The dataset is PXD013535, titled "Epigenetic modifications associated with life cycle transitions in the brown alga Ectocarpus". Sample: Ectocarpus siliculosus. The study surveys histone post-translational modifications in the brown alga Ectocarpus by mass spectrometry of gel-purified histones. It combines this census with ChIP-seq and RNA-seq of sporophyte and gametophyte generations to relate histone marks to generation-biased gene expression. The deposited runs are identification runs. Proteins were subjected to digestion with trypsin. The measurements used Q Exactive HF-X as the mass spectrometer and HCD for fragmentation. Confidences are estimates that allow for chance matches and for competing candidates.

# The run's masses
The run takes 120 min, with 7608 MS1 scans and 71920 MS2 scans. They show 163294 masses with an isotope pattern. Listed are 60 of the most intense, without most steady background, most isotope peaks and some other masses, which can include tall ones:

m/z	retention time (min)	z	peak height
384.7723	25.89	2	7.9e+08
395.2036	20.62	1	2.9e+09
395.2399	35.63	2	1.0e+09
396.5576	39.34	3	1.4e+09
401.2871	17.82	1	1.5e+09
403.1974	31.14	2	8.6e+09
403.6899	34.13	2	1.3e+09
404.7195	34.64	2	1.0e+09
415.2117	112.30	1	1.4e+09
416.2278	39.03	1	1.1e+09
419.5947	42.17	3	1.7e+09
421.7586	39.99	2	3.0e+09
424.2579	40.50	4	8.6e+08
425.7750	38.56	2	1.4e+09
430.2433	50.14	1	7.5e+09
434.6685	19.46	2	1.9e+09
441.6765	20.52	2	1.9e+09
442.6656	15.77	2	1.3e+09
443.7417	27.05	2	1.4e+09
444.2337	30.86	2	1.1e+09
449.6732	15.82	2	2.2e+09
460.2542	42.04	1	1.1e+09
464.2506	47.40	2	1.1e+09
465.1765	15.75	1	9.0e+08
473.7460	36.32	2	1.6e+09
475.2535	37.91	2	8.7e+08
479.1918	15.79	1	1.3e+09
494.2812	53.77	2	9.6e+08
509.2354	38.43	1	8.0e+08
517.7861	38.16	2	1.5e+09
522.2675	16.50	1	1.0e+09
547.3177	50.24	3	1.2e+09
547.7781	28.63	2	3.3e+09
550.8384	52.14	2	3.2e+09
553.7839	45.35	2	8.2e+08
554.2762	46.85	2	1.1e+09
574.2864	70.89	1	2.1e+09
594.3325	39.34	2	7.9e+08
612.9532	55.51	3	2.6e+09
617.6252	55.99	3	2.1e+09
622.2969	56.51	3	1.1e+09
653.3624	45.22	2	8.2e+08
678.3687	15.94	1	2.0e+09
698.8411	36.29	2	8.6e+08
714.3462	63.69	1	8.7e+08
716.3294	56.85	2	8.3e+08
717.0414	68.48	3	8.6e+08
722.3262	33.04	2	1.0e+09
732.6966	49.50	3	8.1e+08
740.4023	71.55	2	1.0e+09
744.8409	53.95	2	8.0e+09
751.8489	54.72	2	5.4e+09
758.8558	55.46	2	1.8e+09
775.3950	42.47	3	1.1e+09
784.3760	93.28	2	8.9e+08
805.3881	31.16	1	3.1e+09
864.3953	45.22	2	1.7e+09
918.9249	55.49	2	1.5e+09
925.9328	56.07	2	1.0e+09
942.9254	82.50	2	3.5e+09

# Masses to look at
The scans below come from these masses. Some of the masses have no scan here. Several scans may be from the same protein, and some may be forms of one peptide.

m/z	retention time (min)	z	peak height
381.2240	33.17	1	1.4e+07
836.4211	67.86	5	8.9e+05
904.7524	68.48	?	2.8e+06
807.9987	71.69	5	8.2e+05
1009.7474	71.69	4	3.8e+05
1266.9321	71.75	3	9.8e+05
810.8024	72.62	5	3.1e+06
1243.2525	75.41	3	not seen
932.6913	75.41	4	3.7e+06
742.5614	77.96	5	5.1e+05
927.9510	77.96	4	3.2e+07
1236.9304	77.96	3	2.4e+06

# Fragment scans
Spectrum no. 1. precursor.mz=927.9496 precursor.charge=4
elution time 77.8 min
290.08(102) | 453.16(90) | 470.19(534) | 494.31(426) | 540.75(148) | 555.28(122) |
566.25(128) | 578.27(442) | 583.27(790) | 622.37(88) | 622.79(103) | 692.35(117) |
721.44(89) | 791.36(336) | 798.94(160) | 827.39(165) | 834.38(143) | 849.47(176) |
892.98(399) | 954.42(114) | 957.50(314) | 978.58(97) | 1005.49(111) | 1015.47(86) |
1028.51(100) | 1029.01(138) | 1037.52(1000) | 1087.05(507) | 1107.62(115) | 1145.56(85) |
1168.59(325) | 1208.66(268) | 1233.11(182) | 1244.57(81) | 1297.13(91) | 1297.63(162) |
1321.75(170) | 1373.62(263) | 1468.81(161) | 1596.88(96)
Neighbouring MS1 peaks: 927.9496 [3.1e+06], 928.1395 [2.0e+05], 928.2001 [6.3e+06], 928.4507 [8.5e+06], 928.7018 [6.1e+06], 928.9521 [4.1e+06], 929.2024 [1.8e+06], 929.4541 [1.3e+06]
Labelled peaks:
494.31 → y4
622.37 → y5 +Q
721.44 → y6 +V
978.58 → y8 +EK
1107.62 → y9 +E
1208.66 → y10 +T
1321.75 → y11 +L
1468.81 → y12 +F
1596.88 → y14 +GA
798.94 → y14(2+)
849.47 → y15(2+) +T
892.98 → y16(2+) +S
957.50 → y17(2+) +E
1037.52 → y18(2+) +C[+57.0215]
1087.05 → y19(2+) +V
1168.59 → y20(2+) +Y
1233.11 → y21(2+) +E
1297.13 → y23(2+) +GA
470.19 → b4
583.27 → b5 +I
827.39 → b7 +PF
1015.47 → b9 +TS
1244.57 → b12 +TGA
1373.62 → b13 +E
1028.51 → y18-H2O(2+)
1029.01 → y18-NH3(2+)
453.16 → b4-NH3
566.25 → b5-NH3
555.28 → a5
290.08 → int C[+57.0215]E
1297.63 → y23(2+) iso1
Proposed sequence: NPEEIPFTSTGAEYVC[+57.0215]ESTGAFLTEEKVQPHLK
Confidence: firm

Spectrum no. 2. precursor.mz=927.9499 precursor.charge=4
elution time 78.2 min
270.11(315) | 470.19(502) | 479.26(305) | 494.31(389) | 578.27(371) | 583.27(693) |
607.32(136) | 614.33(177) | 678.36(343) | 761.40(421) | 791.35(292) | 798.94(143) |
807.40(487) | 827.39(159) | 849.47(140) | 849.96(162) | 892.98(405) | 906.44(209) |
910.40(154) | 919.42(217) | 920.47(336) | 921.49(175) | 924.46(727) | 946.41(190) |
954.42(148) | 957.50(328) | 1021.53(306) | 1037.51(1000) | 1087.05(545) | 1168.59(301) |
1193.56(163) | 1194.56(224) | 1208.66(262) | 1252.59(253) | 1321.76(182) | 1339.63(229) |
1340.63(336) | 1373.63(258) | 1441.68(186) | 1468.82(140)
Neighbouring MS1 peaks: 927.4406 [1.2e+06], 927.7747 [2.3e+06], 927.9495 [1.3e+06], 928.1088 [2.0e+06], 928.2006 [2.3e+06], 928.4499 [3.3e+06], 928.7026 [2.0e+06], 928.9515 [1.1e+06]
Same precursor as scan 1 and at about the same time. Shared peaks include that scan's y12, y14(2+), y15(2+), y16(2+), y17(2+), y18(2+), y19(2+) and y20(2+).
Labelled peaks:
494.31 → y4
1208.66 → y10
1321.76 → y11 +L
1468.82 → y12 +F
798.94 → y14(2+) +GA
849.47 → y15(2+) +T
892.98 → y16(2+) +S
957.50 → y17(2+) +E
1037.51 → y18(2+) +C[+57.0215]
1087.05 → y19(2+) +V
1168.59 → y20(2+) +Y
1441.68 → y26(2+)
470.19 → b4
583.27 → b5 +I
827.39 → b7 +PF
1373.63 → b13
Proposed sequence: NPEEIPFTSTGAEYVC[+57.0215]ESTGAFLTEEKVQPHLK
Confidence: good

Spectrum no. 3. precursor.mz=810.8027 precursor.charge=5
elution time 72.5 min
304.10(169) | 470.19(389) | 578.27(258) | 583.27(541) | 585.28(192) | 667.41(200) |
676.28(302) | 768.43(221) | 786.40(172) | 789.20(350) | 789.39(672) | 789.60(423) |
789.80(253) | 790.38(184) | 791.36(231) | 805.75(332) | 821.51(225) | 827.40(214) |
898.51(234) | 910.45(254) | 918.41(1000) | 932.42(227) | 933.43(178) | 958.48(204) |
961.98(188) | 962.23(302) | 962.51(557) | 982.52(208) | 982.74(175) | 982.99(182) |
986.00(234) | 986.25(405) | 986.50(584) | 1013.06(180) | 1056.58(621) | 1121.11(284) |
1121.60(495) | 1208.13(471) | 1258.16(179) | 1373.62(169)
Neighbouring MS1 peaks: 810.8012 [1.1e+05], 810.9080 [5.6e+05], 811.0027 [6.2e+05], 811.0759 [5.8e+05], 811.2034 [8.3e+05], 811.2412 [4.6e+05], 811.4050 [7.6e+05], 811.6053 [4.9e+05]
Relative to scan 2, the neutral mass is about 341.21 Da heavier. Shared peaks include that scan's b4, b5, b7 and b13. Shifted by that mass, divided by the ion's charge: that scan's y18(2+) to 1208.13 (y22(2+) here).
Labelled peaks:
821.51 → y8
768.43 → y14(2+)
898.51 → y16(2+) +FL
1013.06 → y19(2+) +TGA
1056.58 → y20(2+) +S
1208.13 → y22(2+) +C[+57.0215]E[+14.0157]
805.75 → y22(3+)
470.19 → b4
583.27 → b5 +I
827.40 → b7 +PF
1373.62 → b13
Proposed sequence: NPEEIPFTSTGAEYVC[+57.0215]E[+14.0157]STGAFLTEEKVQPHLKAGAK
Confidence: fair
Close rivals: NPEEIPFTSTGAEYVC[+57.0215]ESTGAFLTEEK[+14.0157]VQPHLKAGAK (speculative)
The doubt is over which residue is modified.

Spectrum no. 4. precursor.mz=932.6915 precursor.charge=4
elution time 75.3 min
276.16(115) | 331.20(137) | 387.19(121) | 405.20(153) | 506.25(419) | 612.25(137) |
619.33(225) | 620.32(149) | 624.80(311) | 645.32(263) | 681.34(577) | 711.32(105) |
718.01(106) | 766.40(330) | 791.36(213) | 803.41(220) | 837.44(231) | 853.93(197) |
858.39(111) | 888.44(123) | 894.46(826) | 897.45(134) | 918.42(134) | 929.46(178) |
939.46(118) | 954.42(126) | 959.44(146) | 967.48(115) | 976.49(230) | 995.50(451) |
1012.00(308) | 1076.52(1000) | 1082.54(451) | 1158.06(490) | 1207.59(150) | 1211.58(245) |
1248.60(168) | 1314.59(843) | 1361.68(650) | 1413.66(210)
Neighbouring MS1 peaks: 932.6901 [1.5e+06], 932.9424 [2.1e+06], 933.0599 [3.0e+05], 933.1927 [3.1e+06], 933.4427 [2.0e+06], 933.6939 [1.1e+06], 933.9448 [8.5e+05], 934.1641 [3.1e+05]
Labelled peaks:
276.16 → y2 +EK
405.20 → y3 +E
506.25 → y4 +T
619.33 → y5 +L
766.40 → y6 +F
837.44 → y7 +A
894.46 → y8 +G
995.50 → y9 +T
1082.54 → y10 +S
1211.58 → y11 +E
1314.59 → y12 +C
1413.66 → y13 +V
1248.60 → b11
624.80 → b11(2+)
1361.68 → b12 +I
681.34 → b12(2+)
803.41 → b14(2+) +PF
853.93 → b15(2+) +T
897.45 → b16(2+) +S
976.49 → b18(2+) +TG
1012.00 → b19(2+) +A
1076.52 → b20(2+) +E
718.01 → b20(3+)
1158.06 → b21(2+) +Y
1207.59 → b22(2+) +V
387.19 → y3-H2O
888.44 → b16-H2O(2+)
939.46 → b17-NH3(2+)
967.48 → b18-H2O(2+)
Proposed sequence: VPTSHTRNPEEIPFTSTGAEYVCESTGAFLTEEK
Confidence: firm

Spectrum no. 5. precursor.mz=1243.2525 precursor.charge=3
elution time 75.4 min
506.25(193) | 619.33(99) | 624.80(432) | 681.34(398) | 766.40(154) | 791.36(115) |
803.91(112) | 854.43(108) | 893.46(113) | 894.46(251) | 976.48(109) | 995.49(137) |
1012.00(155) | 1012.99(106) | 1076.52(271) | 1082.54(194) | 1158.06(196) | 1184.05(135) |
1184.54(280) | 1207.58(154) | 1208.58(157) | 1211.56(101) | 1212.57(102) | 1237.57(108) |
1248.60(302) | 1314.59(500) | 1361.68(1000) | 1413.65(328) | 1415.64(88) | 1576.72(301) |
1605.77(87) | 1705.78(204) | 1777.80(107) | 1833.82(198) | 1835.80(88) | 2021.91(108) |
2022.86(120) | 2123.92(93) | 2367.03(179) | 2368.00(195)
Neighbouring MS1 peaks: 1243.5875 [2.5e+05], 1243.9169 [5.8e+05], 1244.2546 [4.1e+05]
The same neutral mass as scan 4, in a different charge state and at about the same time. Recurring here: scan 4's y4, y5, y6, y8, y9, y10, y12 and y13.
Labelled peaks:
506.25 → y4
619.33 → y5 +L
766.40 → y6 +F
894.46 → y8 +GA
995.49 → y9 +T
1082.54 → y10 +S
1314.59 → y12 +CE
1413.65 → y13 +V
1576.72 → y14 +Y
1705.78 → y15 +E
1833.82 → y17 +GA
2021.91 → y19 +ST
1184.05 → y22(2+) +PFT
893.46 → b8
1248.60 → b11 +PEE
624.80 → b11(2+)
1361.68 → b12 +I
681.34 → b12(2+)
976.48 → b18(2+)
1012.00 → b19(2+) +A
1076.52 → b20(2+) +E
1158.06 → b21(2+) +Y
1207.58 → b22(2+) +V
1237.57 → precursor-NH3(3+)
1184.54 → y22(2+) iso1
Proposed sequence: VPTSHTRNPEEIPFTSTGAEYVCESTGAFLTEEK
Confidence: firm

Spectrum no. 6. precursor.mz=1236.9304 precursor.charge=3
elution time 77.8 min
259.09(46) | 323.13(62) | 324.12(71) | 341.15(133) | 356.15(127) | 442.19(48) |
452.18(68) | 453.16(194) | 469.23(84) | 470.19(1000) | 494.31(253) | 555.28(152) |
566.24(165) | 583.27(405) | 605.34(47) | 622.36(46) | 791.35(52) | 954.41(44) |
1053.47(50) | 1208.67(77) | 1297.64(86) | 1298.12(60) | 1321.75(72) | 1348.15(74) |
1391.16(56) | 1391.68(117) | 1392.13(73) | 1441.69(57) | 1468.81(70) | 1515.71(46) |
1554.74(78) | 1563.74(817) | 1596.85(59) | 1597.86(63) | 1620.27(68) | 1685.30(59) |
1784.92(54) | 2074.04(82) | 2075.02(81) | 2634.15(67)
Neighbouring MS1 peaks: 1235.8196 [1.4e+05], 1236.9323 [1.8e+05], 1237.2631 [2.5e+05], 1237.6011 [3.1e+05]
The same neutral mass as scan 1, at another charge and at about the same time. Shared peaks include that scan's b4, b5, y4, y5, y10, y11, y12 and y14.
Labelled peaks:
494.31 → y4
622.36 → y5 +Q
1208.67 → y10
1321.75 → y11 +L
1468.81 → y12 +F
1596.85 → y14 +GA
1784.92 → y16 +ST
2074.04 → y18 +C[+57.0215]E
1391.16 → y25(2+)
1441.69 → y26(2+) +T
1563.74 → y28(2+) +PF
1620.27 → y29(2+) +I
341.15 → b3 +NPE
470.19 → b4 +E
583.27 → b5 +I
605.34 → y5-NH3
1554.74 → y28-H2O(2+)
323.13 → b3-H2O
324.12 → b3-NH3
452.18 → b4-H2O
453.16 → b4-NH3
566.24 → b5-NH3
442.19 → a4
555.28 → a5
259.09 → int EE
356.15 → int PEE
469.23 → int PEEI
1597.86 → y14 iso1
Proposed sequence: NPEEIPFTSTGAEYVC[+57.0215]ESTGAFLTEEKVQPHLK
Confidence: good

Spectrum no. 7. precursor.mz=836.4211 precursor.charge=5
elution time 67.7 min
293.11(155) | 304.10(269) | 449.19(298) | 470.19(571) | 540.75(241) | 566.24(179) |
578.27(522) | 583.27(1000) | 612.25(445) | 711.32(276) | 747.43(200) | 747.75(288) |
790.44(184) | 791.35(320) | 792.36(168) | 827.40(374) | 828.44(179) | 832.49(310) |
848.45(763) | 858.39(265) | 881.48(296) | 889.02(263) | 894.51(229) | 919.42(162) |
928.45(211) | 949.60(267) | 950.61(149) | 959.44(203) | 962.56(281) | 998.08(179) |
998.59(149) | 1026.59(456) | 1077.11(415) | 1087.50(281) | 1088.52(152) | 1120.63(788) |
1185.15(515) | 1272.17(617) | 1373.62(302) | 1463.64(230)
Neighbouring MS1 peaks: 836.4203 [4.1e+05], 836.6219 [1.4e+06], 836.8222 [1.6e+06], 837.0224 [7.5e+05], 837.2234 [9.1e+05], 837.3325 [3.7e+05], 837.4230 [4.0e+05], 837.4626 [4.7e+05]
Against scan 2, this peptide measures about 469.30 Da heavier. Shared peaks include scan 2's b4, b5, b7 and b13. Moved by the same mass, divided by the ion's charge: scan 2's y18(2+) to 1272.17 (y23(2+) here).
Labelled peaks:
949.60 → y9
832.49 → y15(2+)
889.02 → y16(2+) +L
962.56 → y17(2+) +F
998.08 → y18(2+) +A
1026.59 → y19(2+) +G
1077.11 → y20(2+) +T
1120.63 → y21(2+) +S
747.43 → y21(3+)
1272.17 → y23(2+) +C[+57.0215]E[+14.0157]
848.45 → y23(3+)
881.48 → y24(3+) +V
470.19 → b4
583.27 → b5 +I
827.40 → b7 +PF
928.45 → b8 +T
1373.62 → b13
566.24 → b5-NH3
293.11 → int EY
304.10 → int C[+57.0215]E[+14.0157]
Proposed sequence: NPEEIPFTSTGAEYVC[+57.0215]E[+14.0157]STGAFLTEEKVQPHLKAGAKK
Confidence: good

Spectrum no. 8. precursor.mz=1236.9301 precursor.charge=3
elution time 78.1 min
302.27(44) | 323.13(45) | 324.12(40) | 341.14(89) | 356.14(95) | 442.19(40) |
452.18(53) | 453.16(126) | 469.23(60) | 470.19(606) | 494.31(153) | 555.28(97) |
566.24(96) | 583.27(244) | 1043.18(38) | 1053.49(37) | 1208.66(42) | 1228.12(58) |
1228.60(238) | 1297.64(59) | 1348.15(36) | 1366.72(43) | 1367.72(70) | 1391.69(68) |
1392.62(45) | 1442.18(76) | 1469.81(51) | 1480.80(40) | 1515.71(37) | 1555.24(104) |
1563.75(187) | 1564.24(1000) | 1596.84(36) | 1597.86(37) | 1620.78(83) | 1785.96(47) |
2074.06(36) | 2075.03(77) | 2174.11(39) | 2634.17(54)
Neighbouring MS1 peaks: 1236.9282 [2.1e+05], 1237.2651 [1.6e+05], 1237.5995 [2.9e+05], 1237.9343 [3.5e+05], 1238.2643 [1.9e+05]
The same neutral mass as scan 1, in a different charge state and at about the same time. Recurring here: scan 1's b4, b5, y4 and y10.
Labelled peaks:
494.31 → y4
1208.66 → y10
1563.75 → y28(2+)
341.14 → b3 +NPE
470.19 → b4 +E
583.27 → b5 +I
1555.24 → y28-NH3(2+)
323.13 → b3-H2O
324.12 → b3-NH3
452.18 → b4-H2O
453.16 → b4-NH3
566.24 → b5-NH3
442.19 → a4
555.28 → a5
356.14 → int PEE
469.23 → int PEEI
Proposed sequence: NPEEIPFTSTGAEYVC[+57.0215]ESTGAFLTEEKVQPHLK
Confidence: tentative

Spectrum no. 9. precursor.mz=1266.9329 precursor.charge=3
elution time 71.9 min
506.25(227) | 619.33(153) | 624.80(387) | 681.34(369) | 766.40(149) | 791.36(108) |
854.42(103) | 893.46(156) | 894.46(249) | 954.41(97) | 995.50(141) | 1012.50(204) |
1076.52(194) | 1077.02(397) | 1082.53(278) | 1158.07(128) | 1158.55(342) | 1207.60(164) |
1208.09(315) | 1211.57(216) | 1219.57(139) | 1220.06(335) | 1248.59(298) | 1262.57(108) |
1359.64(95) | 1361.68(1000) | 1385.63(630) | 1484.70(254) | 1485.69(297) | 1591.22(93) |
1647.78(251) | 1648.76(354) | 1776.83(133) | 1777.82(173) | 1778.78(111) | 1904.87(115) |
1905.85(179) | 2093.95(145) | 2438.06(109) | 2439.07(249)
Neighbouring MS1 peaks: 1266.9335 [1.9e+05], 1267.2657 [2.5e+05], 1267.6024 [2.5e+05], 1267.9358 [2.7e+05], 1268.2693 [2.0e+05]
Labelled peaks:
506.25 → y4
619.33 → y5 +L
766.40 → y6 +F
894.46 → y8 +GA
995.50 → y9 +T
1082.53 → y10 +S
1211.57 → y11 +E
1385.63 → y12 +C[+71.0371]
1484.70 → y13 +V
1647.78 → y14 +Y
1904.87 → y17 +GAE
1219.57 → y22(2+)
893.46 → b8
1248.59 → b11 +PEE
624.80 → b11(2+)
1361.68 → b12 +I
681.34 → b12(2+)
1076.52 → b20(2+)
1207.60 → b22(2+) +YV
1077.02 → b20(2+) iso1
1208.09 → b22(2+) iso1
1485.69 → y13 iso1
Proposed sequence: VPTSHTRNPEEIPFTSTGAEYVC[+71.0371]ESTGAFLTEEK
Confidence: tentative

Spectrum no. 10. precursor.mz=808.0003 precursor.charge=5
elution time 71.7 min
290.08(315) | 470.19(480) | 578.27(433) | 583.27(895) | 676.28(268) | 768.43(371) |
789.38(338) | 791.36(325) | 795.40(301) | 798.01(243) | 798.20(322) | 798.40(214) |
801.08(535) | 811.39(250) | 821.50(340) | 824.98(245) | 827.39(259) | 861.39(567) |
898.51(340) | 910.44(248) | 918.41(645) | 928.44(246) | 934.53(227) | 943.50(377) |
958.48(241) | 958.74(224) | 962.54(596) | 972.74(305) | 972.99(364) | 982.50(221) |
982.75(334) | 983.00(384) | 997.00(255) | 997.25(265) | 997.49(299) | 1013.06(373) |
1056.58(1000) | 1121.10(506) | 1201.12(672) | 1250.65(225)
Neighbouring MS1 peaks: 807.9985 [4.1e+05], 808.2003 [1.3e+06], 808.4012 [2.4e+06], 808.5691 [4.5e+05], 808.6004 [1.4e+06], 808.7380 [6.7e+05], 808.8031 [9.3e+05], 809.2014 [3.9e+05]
Against scan 2, this peptide measures about 327.19 Da heavier. Shared peaks include that scan's b4, b5 and b7. Shifted by that mass, divided by the ion's charge: that scan's y4 to 821.50 (y8 here), y14(2+) to 962.54 (y18(2+) here), y15(2+) to 1013.06 (y19(2+) here), y16(2+) to 1056.58 (y20(2+) here), y17(2+) to 1121.10 (y21(2+) here).
Labelled peaks:
821.50 → y8
768.43 → y14(2+)
824.98 → y15(2+) +L
898.51 → y16(2+) +F
962.54 → y18(2+) +GA
1013.06 → y19(2+) +T
1056.58 → y20(2+) +S
1121.10 → y21(2+) +E
1201.12 → y22(2+) +C[+57.0215]
801.08 → y22(3+)
1250.65 → y23(2+) +V
470.19 → b4
583.27 → b5 +I
827.39 → b7 +PF
928.44 → b8 +T
910.44 → b8-H2O
290.08 → int C[+57.0215]E
Proposed sequence: NPEEIPFTSTGAEYVC[+57.0215]ESTGAFLTEEKVQPHLKAGAK
Confidence: good

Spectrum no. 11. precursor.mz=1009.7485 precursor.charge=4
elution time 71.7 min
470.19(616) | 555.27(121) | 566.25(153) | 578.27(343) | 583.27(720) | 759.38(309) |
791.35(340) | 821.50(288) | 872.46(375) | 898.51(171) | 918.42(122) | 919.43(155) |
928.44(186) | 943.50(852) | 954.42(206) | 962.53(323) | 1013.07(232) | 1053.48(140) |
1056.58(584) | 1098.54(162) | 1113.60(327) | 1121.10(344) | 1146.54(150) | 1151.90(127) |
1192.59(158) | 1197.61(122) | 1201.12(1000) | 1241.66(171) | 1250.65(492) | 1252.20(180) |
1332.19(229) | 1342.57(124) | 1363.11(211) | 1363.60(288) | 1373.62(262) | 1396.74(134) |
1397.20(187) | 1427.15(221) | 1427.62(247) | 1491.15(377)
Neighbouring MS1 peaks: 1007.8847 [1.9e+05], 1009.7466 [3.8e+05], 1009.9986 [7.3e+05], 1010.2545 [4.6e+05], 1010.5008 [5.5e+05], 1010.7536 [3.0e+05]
The same neutral mass as scan 10, in a different charge state and at about the same time. Recurring here: scan 10's y8, y16(2+), y18(2+), y19(2+), y20(2+), y21(2+), y22(2+) and y23(2+).
Labelled peaks:
821.50 → y8
898.51 → y16(2+)
962.53 → y18(2+) +GA
1013.07 → y19(2+) +T
1056.58 → y20(2+) +S
1121.10 → y21(2+) +E
1201.12 → y22(2+) +C[+57.0215]
1250.65 → y23(2+) +V
1332.19 → y24(2+) +Y
1151.90 → y32(3+)
470.19 → b4
583.27 → b5 +I
928.44 → b8 +PFT
1373.62 → b13
1192.59 → y22-NH3(2+)
1241.66 → y23-H2O(2+)
566.25 → b5-NH3
555.27 → a5
Proposed sequence: NPEEIPFTSTGAEYVC[+57.0215]ESTGAFLTEEKVQPHLKAGAK
Confidence: good

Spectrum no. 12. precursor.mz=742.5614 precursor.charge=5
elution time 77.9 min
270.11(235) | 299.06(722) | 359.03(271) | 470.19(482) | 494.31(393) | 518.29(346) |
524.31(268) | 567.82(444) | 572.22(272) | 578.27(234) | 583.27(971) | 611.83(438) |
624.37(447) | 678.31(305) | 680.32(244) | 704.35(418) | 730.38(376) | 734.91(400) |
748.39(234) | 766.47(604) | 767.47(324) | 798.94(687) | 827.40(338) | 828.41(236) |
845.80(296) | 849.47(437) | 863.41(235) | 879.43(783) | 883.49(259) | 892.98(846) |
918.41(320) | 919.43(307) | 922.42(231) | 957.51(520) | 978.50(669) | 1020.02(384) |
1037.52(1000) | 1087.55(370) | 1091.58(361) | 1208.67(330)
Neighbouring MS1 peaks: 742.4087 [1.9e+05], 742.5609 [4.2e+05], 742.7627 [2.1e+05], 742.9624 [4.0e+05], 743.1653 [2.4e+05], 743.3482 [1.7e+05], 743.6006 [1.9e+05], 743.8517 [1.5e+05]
The same neutral mass as scan 2, in a different charge state and at about the same time. Recurring here: scan 2's b7, y4, y10, y14(2+), y15(2+), y16(2+), y17(2+) and y18(2+).
Labelled peaks:
494.31 → y4
1208.67 → y10
734.91 → y12(2+) +FL
798.94 → y14(2+) +GA
849.47 → y15(2+) +T
892.98 → y16(2+) +S
957.51 → y17(2+) +E
1037.52 → y18(2+) +C[+57.0215]
470.19 → b4
583.27 → b5 +I
680.32 → b6 +P
827.40 → b7 +F
Proposed sequence: NPEEIPFTSTGAEYVC[+57.0215]ESTGAFLTEEKVQPHLK
Confidence: good
Probably co-isolated: WRKPVVPGDVLVMEMELVK [z=3] - y6 748.39, b6 766.47, y7 879.43, y8 978.50, y9 1091.58

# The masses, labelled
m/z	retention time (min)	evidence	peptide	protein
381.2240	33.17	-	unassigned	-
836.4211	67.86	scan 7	NPEEIPFTSTGAEYVC[+57.0215]E[+14.0157]STGAFLTEEKVQPHLKAGAKK	GAP
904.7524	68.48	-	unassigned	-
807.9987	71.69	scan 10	NPEEIPFTSTGAEYVC[+57.0215]ESTGAFLTEEKVQPHLKAGAK	GAP
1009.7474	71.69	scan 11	NPEEIPFTSTGAEYVC[+57.0215]ESTGAFLTEEKVQPHLKAGAK	GAP
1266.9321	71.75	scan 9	VPTSHTRNPEEIPFTSTGAEYVC[+71.0371]ESTGAFLTEEK (only a guess)	GAP, if the peptide is right
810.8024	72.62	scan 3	NPEEIPFTSTGAEYVC[+57.0215]E[+14.0157]STGAFLTEEKVQPHLKAGAK (site uncertain)	GAP
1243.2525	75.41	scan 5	VPTSHTRNPEEIPFTSTGAEYVCESTGAFLTEEK	GAP
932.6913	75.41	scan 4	VPTSHTRNPEEIPFTSTGAEYVCESTGAFLTEEK	GAP
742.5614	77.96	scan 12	NPEEIPFTSTGAEYVC[+57.0215]ESTGAFLTEEKVQPHLK	GAP
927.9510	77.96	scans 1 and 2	NPEEIPFTSTGAEYVC[+57.0215]ESTGAFLTEEKVQPHLK	GAP
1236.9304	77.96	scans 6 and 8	NPEEIPFTSTGAEYVC[+57.0215]ESTGAFLTEEKVQPHLK	GAP

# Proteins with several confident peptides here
- Scans 1, 2, 3, 4, 5, 6, 7, 10, 11 and 12: 4 peptides of Glyceraldehyde-3-phosphate dehydrogenase (GAP, D7FSU9). These scans cover residues 115-159 of its 385 residues. Scans 8 and 9 may belong here too.